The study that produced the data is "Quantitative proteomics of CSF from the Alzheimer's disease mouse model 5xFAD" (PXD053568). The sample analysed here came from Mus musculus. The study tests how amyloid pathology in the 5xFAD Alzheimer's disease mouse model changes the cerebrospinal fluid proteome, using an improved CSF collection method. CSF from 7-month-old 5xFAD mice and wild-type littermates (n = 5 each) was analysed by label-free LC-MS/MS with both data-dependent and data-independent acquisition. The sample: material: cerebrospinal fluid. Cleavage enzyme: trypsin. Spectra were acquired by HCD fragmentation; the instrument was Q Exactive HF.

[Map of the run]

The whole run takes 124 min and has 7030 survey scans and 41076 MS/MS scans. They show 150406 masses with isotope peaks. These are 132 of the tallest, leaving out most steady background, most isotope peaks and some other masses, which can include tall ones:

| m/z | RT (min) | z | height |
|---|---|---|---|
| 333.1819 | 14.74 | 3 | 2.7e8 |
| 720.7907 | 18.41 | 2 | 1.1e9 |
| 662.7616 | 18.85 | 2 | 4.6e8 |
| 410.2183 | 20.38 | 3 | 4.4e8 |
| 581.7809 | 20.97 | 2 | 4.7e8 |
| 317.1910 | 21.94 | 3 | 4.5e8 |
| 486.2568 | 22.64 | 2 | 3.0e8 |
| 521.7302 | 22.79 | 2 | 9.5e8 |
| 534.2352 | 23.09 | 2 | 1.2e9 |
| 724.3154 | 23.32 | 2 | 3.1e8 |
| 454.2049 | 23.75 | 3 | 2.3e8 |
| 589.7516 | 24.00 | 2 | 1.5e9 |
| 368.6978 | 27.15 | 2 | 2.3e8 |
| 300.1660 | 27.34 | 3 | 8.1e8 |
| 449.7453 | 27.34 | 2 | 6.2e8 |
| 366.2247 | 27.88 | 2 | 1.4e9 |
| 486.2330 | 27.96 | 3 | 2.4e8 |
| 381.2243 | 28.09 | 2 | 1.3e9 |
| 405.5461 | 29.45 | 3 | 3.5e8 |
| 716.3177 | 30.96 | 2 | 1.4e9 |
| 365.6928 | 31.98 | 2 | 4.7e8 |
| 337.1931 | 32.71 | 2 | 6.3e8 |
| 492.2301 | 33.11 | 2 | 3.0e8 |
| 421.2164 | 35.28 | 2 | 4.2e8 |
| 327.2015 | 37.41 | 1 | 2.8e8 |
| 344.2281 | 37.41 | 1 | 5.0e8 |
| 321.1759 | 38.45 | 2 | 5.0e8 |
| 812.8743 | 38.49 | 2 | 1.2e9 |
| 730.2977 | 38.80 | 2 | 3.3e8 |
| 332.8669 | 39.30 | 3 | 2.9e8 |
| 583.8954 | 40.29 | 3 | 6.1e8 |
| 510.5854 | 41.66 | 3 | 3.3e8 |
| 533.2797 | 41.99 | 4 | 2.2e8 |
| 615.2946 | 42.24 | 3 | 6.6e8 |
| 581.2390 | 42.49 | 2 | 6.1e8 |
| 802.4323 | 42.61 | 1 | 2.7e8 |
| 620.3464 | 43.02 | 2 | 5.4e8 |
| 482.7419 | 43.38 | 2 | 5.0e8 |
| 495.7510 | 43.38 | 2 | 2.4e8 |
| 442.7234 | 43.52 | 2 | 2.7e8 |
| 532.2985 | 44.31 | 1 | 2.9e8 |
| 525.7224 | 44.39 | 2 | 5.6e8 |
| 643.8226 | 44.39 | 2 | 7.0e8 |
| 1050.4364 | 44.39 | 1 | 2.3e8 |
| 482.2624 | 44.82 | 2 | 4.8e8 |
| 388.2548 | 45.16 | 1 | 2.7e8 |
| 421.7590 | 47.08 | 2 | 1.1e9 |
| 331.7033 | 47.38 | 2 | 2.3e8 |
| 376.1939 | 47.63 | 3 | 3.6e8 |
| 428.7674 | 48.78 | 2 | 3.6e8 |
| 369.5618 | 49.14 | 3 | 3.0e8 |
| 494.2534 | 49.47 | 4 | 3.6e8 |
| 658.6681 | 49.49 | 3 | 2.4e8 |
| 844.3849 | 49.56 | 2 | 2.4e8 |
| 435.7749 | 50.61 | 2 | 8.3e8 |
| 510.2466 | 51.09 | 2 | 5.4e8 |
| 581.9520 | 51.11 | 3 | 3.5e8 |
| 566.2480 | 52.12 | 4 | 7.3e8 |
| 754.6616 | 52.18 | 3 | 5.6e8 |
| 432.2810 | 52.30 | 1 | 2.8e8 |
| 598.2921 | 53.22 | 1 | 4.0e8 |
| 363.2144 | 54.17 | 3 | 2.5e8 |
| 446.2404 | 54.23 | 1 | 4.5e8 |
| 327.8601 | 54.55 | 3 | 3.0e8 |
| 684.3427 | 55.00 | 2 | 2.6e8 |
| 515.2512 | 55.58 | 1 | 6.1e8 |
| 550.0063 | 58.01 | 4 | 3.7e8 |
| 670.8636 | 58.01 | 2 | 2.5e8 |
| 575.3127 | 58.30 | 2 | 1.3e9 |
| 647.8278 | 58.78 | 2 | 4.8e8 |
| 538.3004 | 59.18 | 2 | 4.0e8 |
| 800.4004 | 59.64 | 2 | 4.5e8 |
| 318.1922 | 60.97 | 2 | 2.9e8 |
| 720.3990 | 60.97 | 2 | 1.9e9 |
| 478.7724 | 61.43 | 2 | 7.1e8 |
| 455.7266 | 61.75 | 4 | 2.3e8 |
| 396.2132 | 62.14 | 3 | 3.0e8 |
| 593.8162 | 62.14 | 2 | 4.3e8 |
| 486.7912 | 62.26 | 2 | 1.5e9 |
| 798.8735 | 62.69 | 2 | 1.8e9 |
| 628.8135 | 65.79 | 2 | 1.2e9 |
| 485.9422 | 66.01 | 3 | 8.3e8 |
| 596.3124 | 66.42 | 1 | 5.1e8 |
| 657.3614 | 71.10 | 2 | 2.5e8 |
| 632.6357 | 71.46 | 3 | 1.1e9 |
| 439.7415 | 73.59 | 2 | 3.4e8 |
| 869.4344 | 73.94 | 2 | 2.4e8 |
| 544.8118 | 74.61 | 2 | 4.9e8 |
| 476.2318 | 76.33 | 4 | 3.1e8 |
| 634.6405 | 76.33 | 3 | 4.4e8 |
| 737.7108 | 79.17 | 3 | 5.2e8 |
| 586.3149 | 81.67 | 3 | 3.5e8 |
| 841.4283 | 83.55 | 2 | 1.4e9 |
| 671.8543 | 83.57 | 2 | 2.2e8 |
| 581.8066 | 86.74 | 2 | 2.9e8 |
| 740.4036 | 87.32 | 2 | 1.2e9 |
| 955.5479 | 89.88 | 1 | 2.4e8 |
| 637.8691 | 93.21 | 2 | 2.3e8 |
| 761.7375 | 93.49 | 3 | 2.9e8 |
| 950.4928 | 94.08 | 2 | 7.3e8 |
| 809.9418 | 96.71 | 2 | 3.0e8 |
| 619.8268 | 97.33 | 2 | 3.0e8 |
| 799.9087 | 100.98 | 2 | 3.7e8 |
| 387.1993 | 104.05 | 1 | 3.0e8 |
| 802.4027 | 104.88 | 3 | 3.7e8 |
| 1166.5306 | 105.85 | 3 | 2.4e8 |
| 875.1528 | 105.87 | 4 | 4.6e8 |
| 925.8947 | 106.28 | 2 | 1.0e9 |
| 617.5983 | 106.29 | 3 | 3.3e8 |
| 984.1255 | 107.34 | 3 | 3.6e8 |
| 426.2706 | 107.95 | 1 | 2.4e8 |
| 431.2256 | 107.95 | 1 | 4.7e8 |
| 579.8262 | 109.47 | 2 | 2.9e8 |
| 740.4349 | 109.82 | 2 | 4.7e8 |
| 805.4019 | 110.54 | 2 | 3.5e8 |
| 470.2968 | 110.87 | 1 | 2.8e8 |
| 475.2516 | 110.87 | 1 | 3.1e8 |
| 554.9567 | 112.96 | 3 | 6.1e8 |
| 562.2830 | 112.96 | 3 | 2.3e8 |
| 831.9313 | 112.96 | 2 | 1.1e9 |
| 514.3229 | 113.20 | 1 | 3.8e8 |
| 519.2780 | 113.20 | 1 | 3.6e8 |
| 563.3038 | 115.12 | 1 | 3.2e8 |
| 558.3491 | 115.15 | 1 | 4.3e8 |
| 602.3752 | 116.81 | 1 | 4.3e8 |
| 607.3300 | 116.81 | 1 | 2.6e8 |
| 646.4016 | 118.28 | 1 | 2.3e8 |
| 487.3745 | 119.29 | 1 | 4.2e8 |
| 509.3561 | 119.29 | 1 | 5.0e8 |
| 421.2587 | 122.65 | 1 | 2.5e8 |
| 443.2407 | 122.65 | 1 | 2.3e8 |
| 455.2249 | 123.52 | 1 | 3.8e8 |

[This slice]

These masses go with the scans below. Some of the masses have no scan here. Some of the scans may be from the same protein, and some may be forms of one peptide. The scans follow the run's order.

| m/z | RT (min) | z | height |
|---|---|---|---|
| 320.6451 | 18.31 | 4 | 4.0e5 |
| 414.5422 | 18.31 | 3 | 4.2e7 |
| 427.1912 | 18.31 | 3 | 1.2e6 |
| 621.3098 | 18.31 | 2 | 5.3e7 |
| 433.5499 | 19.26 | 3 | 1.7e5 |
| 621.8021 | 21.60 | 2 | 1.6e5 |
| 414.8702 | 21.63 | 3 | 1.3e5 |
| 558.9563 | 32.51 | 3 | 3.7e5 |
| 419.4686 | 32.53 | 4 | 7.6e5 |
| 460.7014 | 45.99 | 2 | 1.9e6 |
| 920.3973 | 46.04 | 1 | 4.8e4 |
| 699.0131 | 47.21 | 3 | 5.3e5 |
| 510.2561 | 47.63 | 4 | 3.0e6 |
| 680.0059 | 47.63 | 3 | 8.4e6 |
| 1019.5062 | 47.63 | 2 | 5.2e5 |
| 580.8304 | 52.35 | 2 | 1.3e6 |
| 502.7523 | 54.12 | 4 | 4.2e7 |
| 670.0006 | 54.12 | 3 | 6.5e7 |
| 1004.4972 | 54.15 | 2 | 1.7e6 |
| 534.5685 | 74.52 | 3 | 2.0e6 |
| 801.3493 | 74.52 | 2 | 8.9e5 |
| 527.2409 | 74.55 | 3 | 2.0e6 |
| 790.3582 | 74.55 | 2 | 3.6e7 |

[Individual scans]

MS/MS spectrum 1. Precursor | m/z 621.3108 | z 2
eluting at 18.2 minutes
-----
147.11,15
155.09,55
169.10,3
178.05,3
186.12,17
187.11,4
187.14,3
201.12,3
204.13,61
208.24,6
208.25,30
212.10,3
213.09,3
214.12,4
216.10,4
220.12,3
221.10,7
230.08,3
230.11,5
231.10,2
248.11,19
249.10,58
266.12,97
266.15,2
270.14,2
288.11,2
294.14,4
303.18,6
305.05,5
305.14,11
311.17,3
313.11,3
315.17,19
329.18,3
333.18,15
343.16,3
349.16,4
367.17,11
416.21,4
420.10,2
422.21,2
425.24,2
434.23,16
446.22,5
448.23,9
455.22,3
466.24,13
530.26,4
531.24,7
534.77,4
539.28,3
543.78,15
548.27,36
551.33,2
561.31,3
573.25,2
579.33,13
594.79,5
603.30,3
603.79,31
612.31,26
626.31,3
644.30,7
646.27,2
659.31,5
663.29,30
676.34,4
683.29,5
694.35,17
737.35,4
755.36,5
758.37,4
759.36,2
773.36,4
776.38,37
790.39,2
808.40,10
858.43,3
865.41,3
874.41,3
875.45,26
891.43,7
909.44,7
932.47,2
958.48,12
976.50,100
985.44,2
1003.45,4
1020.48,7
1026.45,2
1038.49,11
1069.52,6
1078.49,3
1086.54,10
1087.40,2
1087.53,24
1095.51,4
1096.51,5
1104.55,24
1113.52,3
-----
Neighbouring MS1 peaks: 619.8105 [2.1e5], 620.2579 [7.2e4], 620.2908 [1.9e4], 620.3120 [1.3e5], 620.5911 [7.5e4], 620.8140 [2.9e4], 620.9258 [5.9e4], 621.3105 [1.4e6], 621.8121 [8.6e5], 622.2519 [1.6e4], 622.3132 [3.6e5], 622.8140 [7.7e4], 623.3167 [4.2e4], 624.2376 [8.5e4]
Plausible peptides:
  HQTVLDNTEGK (confidence 99%)
Explained peaks: 147.11: y1; 204.13: y2; 333.18: y3; 434.23: y4; 548.27: y5; 663.29: y6; 776.38: y7; 875.45: y8; 976.50: y9; 1104.55: y10; 266.12: b2; 367.17: b3; 466.24: b4; 579.33: b5; 694.35: b6; 808.40: b7; 909.44: b8; 455.22: b8++; 1038.49: b9; 1095.51: b10; 186.12: y2-H2O; 187.11: y2-NH3; 315.17: y3-H2O; 416.21: y4-H2O; 530.26: y5-H2O; 531.24: y5-NH3; 646.27: y6-NH3; 758.37: y7-H2O; 958.48: y9-H2O; 1086.54: y10-H2O; 1087.53: y10-NH3; 543.78: y10-H2O++; 248.11: b2-H2O; 249.10: b2-NH3; 349.16: b3-H2O; 448.23: b4-H2O; 561.31: b5-H2O; 676.34: b6-H2O; 790.39: b7-H2O; 891.43: b8-H2O; 446.22: b8-H2O++; 1020.48: b9-H2O; 1078.49: b10-NH3; 551.33: a5; 612.31: p-H2O++; 201.12: int TV; 212.10: int QT-H2O; 213.09: int TE-H2O; 216.10: int NT; 230.08: int DN; 230.11: int QT; 231.10: int TE; 311.17: int QTV-H2O; 329.18: int QTV; 343.16: int LDN; 1096.51: b10 13C

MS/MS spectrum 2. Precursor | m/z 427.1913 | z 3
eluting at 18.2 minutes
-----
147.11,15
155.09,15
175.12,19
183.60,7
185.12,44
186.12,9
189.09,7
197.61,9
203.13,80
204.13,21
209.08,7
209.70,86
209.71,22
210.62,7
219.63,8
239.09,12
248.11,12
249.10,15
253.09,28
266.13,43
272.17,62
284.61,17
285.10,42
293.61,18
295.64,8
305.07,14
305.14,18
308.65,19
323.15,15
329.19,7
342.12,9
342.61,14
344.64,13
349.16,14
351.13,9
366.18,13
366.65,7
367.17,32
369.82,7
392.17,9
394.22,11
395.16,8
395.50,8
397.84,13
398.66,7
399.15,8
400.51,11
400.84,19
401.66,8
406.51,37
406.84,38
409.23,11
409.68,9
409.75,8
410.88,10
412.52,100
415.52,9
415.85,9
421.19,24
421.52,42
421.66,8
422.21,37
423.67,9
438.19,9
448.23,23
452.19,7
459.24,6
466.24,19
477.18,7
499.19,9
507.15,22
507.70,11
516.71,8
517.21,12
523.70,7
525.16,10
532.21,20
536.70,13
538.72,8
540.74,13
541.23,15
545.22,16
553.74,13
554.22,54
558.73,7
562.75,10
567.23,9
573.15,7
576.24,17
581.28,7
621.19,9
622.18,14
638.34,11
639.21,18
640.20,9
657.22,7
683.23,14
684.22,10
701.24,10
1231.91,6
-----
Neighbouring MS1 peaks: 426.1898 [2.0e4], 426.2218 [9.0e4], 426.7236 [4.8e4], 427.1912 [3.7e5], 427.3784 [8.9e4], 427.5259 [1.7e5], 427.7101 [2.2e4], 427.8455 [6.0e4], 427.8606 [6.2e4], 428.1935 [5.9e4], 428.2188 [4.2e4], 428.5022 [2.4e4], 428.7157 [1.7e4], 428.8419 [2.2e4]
Against scan 1, this peptide measures about 37.95 Da heavier. The peaks in common include scan 1's b2, b3, b4, y1 and y2. Moved by the same mass: that scan's y6 to 701.24.
Plausible peptides:
  HQTVLDNTEGK and a calcium ion in place of two protons (+37.947 Da), position not fixed by the fragments (confidence 90%)
Explained peaks: 147.11: y1; 204.13: y2; 701.24: y6; 351.13: y6++; 305.14: y8+++; 266.13: b2; 367.17: b3; 466.24: b4; 366.65: b6++; 423.67: b7++; 538.72: b9++; 567.23: b10++; 186.12: y2-H2O; 683.23: y6-H2O; 684.22: y6-NH3; 342.12: y6-H2O++; 342.61: y6-NH3++; 398.66: y7-H2O++; 399.15: y7-NH3++; 562.75: y10-H2O++; 248.11: b2-H2O; 249.10: b2-NH3; 349.16: b3-H2O; 448.23: b4-H2O; 421.19: p-H2O+++; 421.52: p-NH3+++

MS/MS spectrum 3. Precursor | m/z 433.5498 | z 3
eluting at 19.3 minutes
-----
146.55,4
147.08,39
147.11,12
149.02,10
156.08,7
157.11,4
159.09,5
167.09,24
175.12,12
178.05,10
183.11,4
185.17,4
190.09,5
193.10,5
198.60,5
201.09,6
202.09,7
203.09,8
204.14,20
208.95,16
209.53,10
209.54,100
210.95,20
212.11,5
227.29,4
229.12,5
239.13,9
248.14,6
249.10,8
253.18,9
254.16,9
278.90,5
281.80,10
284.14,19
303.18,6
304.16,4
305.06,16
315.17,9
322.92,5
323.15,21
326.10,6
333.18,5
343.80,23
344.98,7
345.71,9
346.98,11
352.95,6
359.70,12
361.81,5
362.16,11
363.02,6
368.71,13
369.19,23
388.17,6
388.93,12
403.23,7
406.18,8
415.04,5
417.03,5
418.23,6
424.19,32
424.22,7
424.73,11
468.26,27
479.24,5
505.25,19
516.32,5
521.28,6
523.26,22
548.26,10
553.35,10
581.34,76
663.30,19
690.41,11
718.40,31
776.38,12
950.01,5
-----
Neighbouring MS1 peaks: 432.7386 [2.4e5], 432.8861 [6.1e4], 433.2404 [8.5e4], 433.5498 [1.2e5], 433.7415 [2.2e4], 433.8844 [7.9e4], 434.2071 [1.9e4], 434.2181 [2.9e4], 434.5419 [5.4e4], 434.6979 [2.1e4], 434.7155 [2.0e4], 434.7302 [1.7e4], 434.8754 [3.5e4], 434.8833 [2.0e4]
Compared with scan 1, this peptide measures about 57.02 Da heavier. Shared peaks include scan 1's y1, y2, y3, y5, y6 and y7. Shifted by that mass: that scan's b2 to 323.15, b3 to 424.19, b4 to 523.26.
Plausible peptides:
  [Carbamidomethyl]-HQTVLDNTEGK (confidence 55%)
  H[Carbamidomethyl]QTVLDNTEGK (confidence 20%)
Positional isomers that this scan does not fully resolve.
Explained peaks for the leading candidate: 147.11: y1; 204.14: y2; 333.18: y3; 167.09: y3++; 548.26: y5; 663.30: y6; 776.38: y7; 323.15: b2; 424.19: b3; 523.26: b4; 315.17: y3-H2O; 406.18: b3-H2O; 505.25: b4-H2O

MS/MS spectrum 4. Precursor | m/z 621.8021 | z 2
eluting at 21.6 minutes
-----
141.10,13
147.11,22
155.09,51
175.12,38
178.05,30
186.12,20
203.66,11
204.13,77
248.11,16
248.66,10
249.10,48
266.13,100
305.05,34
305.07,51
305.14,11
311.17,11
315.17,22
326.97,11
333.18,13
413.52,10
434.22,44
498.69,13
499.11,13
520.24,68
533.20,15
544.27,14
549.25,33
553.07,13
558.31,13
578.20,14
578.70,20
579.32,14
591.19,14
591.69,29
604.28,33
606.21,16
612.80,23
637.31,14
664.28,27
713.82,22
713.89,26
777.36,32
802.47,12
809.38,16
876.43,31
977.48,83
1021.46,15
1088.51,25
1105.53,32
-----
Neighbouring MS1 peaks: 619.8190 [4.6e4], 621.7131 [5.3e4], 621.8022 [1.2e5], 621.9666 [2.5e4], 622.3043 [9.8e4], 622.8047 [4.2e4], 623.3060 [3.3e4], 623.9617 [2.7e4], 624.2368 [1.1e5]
Compared with scan 1, the neutral mass is about 0.98 Da heavier. The peaks in common include that scan's b2, b5, y1, y2, y3 and y4. Moved by the same mass: scan 1's b7 to 809.38, y5 to 549.25, y6 to 664.28, y7 to 777.36, y8 to 876.43.
Plausible peptides:
  HQTVLDN[Deamidated]TEGK (confidence 99%)
Explained peaks: 147.11: y1; 204.13: y2; 333.18: y3; 434.22: y4; 549.25: y5; 664.28: y6; 777.36: y7; 876.43: y8; 977.48: y9; 1105.53: y10; 266.13: b2; 579.32: b5; 809.38: b7; 520.24: b9++; 186.12: y2-H2O; 315.17: y3-H2O; 1088.51: y10-NH3; 544.27: y10-H2O++; 248.11: b2-H2O; 249.10: b2-NH3; 1021.46: b9-H2O; 612.80: p-H2O++

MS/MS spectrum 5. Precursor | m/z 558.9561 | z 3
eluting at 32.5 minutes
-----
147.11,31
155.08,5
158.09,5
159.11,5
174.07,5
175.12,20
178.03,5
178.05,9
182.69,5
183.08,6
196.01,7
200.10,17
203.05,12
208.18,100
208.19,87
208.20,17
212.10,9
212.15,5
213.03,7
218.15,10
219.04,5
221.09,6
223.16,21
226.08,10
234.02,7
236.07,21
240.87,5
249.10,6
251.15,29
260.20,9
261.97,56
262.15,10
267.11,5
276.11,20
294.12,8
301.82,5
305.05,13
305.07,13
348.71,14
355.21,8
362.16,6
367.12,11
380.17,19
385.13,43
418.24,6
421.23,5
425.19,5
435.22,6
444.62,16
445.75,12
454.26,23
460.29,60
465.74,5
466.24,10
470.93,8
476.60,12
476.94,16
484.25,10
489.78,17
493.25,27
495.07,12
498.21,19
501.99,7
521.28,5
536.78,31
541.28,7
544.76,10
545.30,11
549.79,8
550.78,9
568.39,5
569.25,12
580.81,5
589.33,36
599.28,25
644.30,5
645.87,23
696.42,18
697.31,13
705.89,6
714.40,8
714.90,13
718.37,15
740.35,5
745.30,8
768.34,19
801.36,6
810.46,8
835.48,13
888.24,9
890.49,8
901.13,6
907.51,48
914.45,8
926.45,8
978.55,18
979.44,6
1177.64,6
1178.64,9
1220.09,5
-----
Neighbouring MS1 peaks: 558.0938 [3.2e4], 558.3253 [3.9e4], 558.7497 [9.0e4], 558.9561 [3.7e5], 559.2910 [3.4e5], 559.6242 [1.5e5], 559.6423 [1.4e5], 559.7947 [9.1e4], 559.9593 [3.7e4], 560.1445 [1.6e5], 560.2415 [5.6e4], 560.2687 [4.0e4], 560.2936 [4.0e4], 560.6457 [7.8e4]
Plausible peptides:
  SC[Carbamidomethyl]HLAQAPNHVVVSR (confidence 99%)
Explained peaks: 175.12: y1; 262.15: y2; 460.29: y4; 696.42: y6; 348.71: y6++; 810.46: y7; 907.51: y8; 454.26: y8++; 978.55: y9; 489.78: y9++; 1177.64: y11; 589.33: y11++; 645.87: y12++; 714.40: y13++; 476.60: y13+++; 385.13: b3; 498.21: b4; 569.25: b5; 697.31: b6; 768.34: b7; 979.44: b9; 158.09: y1-NH3; 890.49: y8-NH3; 445.75: y8-NH3++; 545.30: y10-NH3++; 580.81: y11-NH3++; 705.89: y13-NH3++; 367.12: b3-H2O; 599.28: b11-H2O++; 740.35: a7; 476.94: y13+++ 13C; 714.90: y13++ 13C

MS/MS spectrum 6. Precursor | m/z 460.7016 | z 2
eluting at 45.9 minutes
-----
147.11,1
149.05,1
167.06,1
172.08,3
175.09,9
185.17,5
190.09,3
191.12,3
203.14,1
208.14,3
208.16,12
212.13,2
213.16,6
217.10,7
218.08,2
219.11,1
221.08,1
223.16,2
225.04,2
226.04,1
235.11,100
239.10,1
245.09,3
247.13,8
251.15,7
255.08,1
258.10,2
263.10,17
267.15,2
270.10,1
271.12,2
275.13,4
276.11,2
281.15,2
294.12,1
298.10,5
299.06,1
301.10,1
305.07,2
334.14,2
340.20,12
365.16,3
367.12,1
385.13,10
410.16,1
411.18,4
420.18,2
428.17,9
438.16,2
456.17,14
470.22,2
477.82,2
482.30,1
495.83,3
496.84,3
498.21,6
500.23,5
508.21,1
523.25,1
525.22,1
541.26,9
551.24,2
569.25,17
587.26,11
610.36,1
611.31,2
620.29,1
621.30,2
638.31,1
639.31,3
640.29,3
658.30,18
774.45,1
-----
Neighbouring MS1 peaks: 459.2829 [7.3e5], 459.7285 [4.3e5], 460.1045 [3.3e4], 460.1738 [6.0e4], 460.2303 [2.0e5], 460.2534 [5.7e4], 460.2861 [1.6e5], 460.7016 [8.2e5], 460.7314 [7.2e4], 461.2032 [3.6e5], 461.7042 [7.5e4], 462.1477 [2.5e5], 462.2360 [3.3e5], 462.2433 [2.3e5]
Plausible peptides:
  DFASC[Carbamidomethyl]HLA (confidence 98%)
Explained peaks: 203.14: y2; 340.20: y3; 500.23: y4; 587.26: y5; 658.30: y6; 263.10: b2; 334.14: b3; 569.25: y5-H2O; 640.29: y6-H2O; 245.09: b2-H2O; 235.11: a2; 191.12: int FA-CO; 219.11: int FA; 223.16: int HL-CO; 251.15: int HL; 270.10: int C[Carbamidomethyl]H-CO; 298.10: int C[Carbamidomethyl]H; 367.12: int SC[Carbamidomethyl]H-H2O; 385.13: int SC[Carbamidomethyl]H; 411.18: int C[Carbamidomethyl]HL; 456.17: int ASC[Carbamidomethyl]H; 498.21: int SC[Carbamidomethyl]HL

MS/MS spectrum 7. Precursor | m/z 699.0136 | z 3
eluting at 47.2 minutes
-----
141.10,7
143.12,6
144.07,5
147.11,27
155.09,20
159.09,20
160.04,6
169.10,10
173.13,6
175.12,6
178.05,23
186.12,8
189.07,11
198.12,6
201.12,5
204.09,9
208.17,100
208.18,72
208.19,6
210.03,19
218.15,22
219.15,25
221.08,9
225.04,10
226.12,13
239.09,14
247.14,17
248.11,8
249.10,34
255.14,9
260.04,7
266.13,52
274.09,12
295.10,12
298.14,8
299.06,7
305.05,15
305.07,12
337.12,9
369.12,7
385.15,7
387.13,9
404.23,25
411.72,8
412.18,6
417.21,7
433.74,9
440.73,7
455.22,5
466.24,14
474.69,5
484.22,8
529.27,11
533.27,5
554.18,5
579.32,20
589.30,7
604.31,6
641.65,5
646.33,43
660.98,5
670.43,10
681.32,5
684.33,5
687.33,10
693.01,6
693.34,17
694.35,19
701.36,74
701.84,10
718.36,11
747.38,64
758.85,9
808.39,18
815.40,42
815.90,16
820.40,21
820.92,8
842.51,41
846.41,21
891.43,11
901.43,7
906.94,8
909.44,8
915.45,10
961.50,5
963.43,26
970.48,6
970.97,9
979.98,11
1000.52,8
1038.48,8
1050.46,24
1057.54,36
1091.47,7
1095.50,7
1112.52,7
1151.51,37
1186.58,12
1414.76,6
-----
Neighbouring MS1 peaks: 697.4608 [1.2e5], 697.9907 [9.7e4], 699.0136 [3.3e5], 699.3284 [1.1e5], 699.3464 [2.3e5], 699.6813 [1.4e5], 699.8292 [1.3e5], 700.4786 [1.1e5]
Against scan 1, this peptide measures about 853.41 Da heavier. The peaks in common include scan 1's b5, b6, b7, b8, b8++, b9, b10 and y1. Shifted by that mass: that scan's y2 to 1057.54 (y9 here), y3 to 1186.58 (y10 here).
Plausible peptides:
  HQTVLDNTEGK[Carbamidomethyl]NPAEWAK (confidence 75%)
Explained peaks: 147.11: y1; 218.15: y2; 404.23: y3; 533.27: y4; 604.31: y5; 701.36: y6; 815.40: y7; 1000.52: y8; 1057.54: y9; 529.27: y9++; 1186.58: y10; 758.85: y13++; 915.45: y16++; 266.13: b2; 466.24: b4; 579.32: b5; 694.35: b6; 808.39: b7; 909.44: b8; 455.22: b8++; 1038.48: b9; 1095.50: b10; 846.41: b15++; 201.12: y2-NH3; 684.33: y6-NH3; 906.94: y16-NH3++; 970.48: y17-H2O++; 970.97: y17-NH3++; 248.11: b2-H2O; 249.10: b2-NH3; 891.43: b8-H2O; 693.01: p-H2O+++; 693.34: p-NH3+++; 298.14: int PAE; 412.18: int NPAE; 484.22: int PAEW; 159.09: immonium W

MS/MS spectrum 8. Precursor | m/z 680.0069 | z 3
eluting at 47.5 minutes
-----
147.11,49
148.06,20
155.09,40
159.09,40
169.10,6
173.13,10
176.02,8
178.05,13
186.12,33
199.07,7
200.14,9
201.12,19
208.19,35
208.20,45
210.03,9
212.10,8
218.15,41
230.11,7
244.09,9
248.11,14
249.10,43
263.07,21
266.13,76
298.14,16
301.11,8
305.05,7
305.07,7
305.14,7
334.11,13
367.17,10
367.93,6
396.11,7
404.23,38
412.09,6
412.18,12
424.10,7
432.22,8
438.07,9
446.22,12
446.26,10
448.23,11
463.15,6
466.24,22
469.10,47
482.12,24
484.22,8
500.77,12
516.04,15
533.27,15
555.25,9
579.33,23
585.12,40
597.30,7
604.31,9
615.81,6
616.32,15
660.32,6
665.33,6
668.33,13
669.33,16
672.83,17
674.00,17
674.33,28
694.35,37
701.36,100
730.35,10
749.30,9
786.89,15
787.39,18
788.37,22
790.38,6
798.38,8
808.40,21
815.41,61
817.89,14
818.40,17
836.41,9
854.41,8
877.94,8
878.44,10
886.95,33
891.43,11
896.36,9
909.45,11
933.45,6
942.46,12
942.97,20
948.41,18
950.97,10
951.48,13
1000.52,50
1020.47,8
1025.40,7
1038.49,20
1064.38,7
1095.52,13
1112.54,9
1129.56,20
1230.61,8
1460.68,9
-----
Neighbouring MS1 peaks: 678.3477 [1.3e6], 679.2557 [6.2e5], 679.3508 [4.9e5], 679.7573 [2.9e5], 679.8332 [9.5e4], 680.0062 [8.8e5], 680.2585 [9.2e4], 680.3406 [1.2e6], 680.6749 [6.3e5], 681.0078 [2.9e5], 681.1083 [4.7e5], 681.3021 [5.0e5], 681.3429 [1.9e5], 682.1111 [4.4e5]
Relative to scan 1, the neutral mass is about 796.39 Da heavier. Recurring here: scan 1's b4, b5, b6, b7, b8, b9, b10 and y1. Moved by the same mass: that scan's y2 to 1000.52 (y9 here), y3 to 1129.56 (y10 here), y4 to 1230.61 (y11 here).
Plausible peptides:
  HQTVLDNTEGKNPAEWAK (confidence 99%)
Explained peaks: 147.11: y1; 218.15: y2; 404.23: y3; 533.27: y4; 604.31: y5; 701.36: y6; 815.41: y7; 1000.52: y9; 500.77: y9++; 1129.56: y10; 1230.61: y11; 615.81: y11++; 672.83: y12++; 730.35: y13++; 786.89: y14++; 836.41: y15++; 886.95: y16++; 950.97: y17++; 266.13: b2; 367.17: b3; 466.24: b4; 579.33: b5; 694.35: b6; 808.40: b7; 909.45: b8; 1038.49: b9; 1095.52: b10; 669.33: b12++; 817.89: b15++; 200.14: y2-H2O; 201.12: y2-NH3; 798.38: y7-NH3; 1112.54: y10-NH3; 877.94: y16-H2O++; 878.44: y16-NH3++; 942.46: y17-NH3++; 248.11: b2-H2O; 249.10: b2-NH3; 448.23: b4-H2O; 891.43: b8-H2O; 446.22: b8-H2O++; 1020.47: b9-H2O; 660.32: b12-H2O++; 674.00: p-H2O+++; 674.33: p-NH3+++; 169.10: int PA; 186.12: int GK; 212.10: int NP; 230.11: int QT; 298.14: int PAE; 412.18: int NPAE; 484.22: int PAEW; 555.25: int PAEWA; 159.09: immonium W; 787.39: y14++ 13C; 818.40: b15++ 13C; 942.97: y17-NH3++ 13C; 951.48: y17++ 13C

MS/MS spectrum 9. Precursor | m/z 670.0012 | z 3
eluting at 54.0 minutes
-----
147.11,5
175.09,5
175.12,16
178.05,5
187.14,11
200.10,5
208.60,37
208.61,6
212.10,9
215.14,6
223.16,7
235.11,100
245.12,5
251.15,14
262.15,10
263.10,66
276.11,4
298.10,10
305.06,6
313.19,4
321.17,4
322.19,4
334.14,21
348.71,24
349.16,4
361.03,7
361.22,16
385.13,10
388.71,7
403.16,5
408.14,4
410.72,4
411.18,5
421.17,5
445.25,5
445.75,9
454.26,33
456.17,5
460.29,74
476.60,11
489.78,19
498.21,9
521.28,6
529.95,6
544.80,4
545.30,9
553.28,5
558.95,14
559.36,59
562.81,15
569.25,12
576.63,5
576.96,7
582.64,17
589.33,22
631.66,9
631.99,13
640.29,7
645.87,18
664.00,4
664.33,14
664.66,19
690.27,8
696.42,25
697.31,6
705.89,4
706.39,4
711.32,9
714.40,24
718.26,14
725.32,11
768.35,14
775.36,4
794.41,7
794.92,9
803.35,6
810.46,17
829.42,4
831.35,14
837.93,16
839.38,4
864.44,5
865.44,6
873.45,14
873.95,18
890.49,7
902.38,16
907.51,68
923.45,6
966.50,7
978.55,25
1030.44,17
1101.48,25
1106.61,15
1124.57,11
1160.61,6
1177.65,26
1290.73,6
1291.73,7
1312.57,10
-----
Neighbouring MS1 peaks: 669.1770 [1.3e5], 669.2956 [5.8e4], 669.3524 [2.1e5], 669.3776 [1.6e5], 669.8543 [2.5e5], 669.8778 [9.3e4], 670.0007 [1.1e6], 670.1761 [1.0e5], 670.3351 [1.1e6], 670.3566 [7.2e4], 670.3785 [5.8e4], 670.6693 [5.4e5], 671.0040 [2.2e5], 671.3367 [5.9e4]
Relative to scan 5, the neutral mass is about 333.14 Da heavier. Shared peaks include that scan's y8, y8++, y9, y9++, y11, y11++, y12++ and y13++. Moved by the same mass: scan 5's b3 to 718.26 (b6 here), b4 to 831.35 (b7 here), b5 to 902.38 (b8 here), b6 to 1030.44 (b9 here), b7 to 1101.48 (b10 here).
Plausible peptides:
  DFASC[Carbamidomethyl]HLAQAPNHVVVSR (confidence 99%)
Explained peaks: 175.12: y1; 262.15: y2; 361.22: y3; 460.29: y4; 559.36: y5; 696.42: y6; 348.71: y6++; 810.46: y7; 907.51: y8; 454.26: y8++; 978.55: y9; 489.78: y9++; 1106.61: y10; 1177.65: y11; 589.33: y11++; 1290.73: y12; 645.87: y12++; 714.40: y13++; 794.41: y14++; 837.93: y15++; 558.95: y15+++; 873.45: y16++; 582.64: y16+++; 631.66: y17+++; 263.10: b2; 334.14: b3; 421.17: b4; 718.26: b6; 831.35: b7; 902.38: b8; 1030.44: b9; 1101.48: b10; 1312.57: b12; 725.32: b13++; 245.12: y2-NH3; 890.49: y8-NH3; 445.25: y8-H2O++; 445.75: y8-NH3++; 544.80: y10-H2O++; 545.30: y10-NH3++; 1160.61: y11-NH3; 705.89: y13-NH3++; 829.42: y15-NH3++; 864.44: y16-H2O++; 403.16: b4-H2O; 235.11: a2; 690.27: a6; 803.35: a7; 664.00: p-H2O+++; 664.33: p-NH3+++; 200.10: int AQ; 212.10: int PN; 223.16: int HL-CO; 251.15: int HL; 298.10: int C[Carbamidomethyl]H; 313.19: int LAQ; 322.19: int HLA; 349.16: int PNH; 385.13: int SC[Carbamidomethyl]H; 411.18: int C[Carbamidomethyl]HL; 456.17: int ASC[Carbamidomethyl]H; 498.21: int SC[Carbamidomethyl]HL; 631.99: y17+++ 13C; 664.66: p-NH3+++ 13C; 706.39: y13-NH3++ 13C; 794.92: y14++ 13C; 873.95: y16++ 13C; 1291.73: y12 13C

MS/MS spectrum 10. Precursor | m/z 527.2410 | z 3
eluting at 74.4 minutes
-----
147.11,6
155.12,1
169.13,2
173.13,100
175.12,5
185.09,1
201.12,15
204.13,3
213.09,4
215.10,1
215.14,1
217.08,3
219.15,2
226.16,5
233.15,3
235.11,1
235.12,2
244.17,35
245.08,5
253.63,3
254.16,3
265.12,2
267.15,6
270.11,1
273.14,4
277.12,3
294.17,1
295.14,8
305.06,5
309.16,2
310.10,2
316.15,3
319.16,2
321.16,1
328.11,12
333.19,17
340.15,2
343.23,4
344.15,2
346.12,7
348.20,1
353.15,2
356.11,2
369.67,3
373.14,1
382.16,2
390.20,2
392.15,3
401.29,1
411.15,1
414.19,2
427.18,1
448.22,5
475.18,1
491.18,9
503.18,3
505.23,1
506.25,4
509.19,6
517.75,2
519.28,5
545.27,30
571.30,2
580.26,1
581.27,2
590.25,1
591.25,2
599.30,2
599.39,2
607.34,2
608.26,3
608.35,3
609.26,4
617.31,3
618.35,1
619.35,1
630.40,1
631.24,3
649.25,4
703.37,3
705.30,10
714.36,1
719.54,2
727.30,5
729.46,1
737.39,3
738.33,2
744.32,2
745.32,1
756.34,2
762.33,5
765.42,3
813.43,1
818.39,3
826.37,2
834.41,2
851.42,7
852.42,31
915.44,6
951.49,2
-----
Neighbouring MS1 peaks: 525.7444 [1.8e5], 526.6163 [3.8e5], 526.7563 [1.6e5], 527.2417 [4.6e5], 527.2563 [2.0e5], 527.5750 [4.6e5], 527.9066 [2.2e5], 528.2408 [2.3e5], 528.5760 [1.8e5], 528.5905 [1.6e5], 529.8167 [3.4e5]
Plausible peptides:
  QEDFELLC[Carbamidomethyl]PDGTR (confidence 99%)
Explained peaks: 175.12: y1; 333.19: y3; 448.22: y4; 545.27: y5; 273.14: y5++; 705.30: y6; 353.15: y6++; 818.39: y7; 373.14: b3; 649.25: b5; 762.33: b6; 344.15: y6-H2O++; 356.11: b3-NH3; 503.18: b4-NH3; 631.24: b5-H2O; 744.32: b6-H2O

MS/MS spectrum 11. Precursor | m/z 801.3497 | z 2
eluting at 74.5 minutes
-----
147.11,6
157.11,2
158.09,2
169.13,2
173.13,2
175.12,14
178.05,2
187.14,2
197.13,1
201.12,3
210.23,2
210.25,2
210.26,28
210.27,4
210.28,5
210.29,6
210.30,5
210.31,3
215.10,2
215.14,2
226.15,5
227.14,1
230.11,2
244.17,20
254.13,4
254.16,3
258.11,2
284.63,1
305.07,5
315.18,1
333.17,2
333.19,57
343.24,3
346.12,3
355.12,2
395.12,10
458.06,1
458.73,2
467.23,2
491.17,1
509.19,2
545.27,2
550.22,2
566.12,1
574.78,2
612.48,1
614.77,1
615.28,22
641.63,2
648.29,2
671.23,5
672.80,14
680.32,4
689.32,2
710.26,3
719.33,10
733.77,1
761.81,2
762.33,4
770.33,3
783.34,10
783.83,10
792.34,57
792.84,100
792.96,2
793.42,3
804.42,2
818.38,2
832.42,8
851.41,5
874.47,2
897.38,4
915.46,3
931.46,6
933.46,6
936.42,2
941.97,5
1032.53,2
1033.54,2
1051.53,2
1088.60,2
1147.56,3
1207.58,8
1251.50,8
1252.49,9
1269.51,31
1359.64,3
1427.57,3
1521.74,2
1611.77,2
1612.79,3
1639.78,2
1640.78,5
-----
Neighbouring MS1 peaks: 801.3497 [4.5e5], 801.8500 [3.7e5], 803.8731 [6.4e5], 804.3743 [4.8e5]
Against scan 10, this peptide measures about 21.98 Da heavier. Shared peaks include scan 10's y1, y3, y5 and y7. Shifted by that mass: scan 10's b3 to 395.12, b5 to 671.23.
Plausible peptides:
  QEDFELLC[Carbamidomethyl]PDGTR with a sodium ion in place of a proton (+21.982 Da); the site is not settled (confidence 90%)
Explained peaks: 175.12: y1; 333.19: y3; 545.27: y5; 818.38: y7; 931.46: y8; 1207.58: y10; 672.80: y11++; 258.11: b2; 395.12: b3; 671.23: b5; 1269.51: b10; 1427.57: b12; 157.11: y1-H2O; 158.09: y1-NH3; 315.18: y3-H2O; 1251.50: b10-H2O; 230.11: a2; 792.34: p-H2O++; 792.84: p-NH3++; 1252.49: b10-H2O 13C

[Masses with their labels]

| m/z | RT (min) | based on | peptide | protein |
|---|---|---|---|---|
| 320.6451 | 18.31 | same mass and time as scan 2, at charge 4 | HQTVLDNTEGK with a calcium ion in place of two protons (+37.947 Da); the site is not settled | Tf |
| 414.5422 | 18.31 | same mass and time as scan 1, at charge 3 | HQTVLDNTEGK | Tf |
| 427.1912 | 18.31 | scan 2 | HQTVLDNTEGK and a calcium ion in place of two protons (+37.947 Da), position not fixed by the fragments | Tf |
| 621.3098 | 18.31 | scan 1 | HQTVLDNTEGK | Tf |
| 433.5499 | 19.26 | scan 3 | [Carbamidomethyl]-HQTVLDNTEGK (uncertain) | Tf, if the peptide is right |
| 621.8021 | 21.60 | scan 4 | HQTVLDN[Deamidated]TEGK | Tf |
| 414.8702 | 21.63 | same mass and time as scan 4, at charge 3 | HQTVLDN[Deamidated]TEGK | Tf |
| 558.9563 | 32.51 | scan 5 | SC[Carbamidomethyl]HLAQAPNHVVVSR | Tf |
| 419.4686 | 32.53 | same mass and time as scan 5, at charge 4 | SC[Carbamidomethyl]HLAQAPNHVVVSR | Tf |
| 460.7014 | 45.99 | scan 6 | DFASC[Carbamidomethyl]HLA | Tf |
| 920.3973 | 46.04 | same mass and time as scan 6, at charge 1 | DFASC[Carbamidomethyl]HLA | Tf |
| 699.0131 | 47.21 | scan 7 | HQTVLDNTEGK[Carbamidomethyl]NPAEWAK (uncertain) | Tf, if the peptide is right |
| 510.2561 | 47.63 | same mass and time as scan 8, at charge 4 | HQTVLDNTEGKNPAEWAK | Tf |
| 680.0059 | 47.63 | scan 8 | HQTVLDNTEGKNPAEWAK | Tf |
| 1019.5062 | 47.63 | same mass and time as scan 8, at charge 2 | HQTVLDNTEGKNPAEWAK | Tf |
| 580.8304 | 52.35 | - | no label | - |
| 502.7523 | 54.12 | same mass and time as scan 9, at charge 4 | DFASC[Carbamidomethyl]HLAQAPNHVVVSR | Tf |
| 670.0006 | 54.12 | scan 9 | DFASC[Carbamidomethyl]HLAQAPNHVVVSR | Tf |
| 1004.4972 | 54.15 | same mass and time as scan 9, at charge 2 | DFASC[Carbamidomethyl]HLAQAPNHVVVSR | Tf |
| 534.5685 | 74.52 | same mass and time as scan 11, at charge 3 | QEDFELLC[Carbamidomethyl]PDGTR + a sodium ion in place of a proton (+21.982 Da) (site open) | Tf |
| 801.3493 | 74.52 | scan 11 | QEDFELLC[Carbamidomethyl]PDGTR + a sodium ion in place of a proton (+21.982 Da) (site open) | Tf |
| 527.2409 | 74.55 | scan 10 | QEDFELLC[Carbamidomethyl]PDGTR | Tf |
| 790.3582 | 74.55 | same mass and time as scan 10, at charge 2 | QEDFELLC[Carbamidomethyl]PDGTR | Tf |

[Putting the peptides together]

- Scans 1, 2, 4, 5, 6, 8, 9, 10 and 11: 6 peptides of Serotransferrin (Tf, Q921I1). These scans cover residues 555-572, 576-588 and 593-610 of its 697 residues. Scans 3 and 7 may belong here too.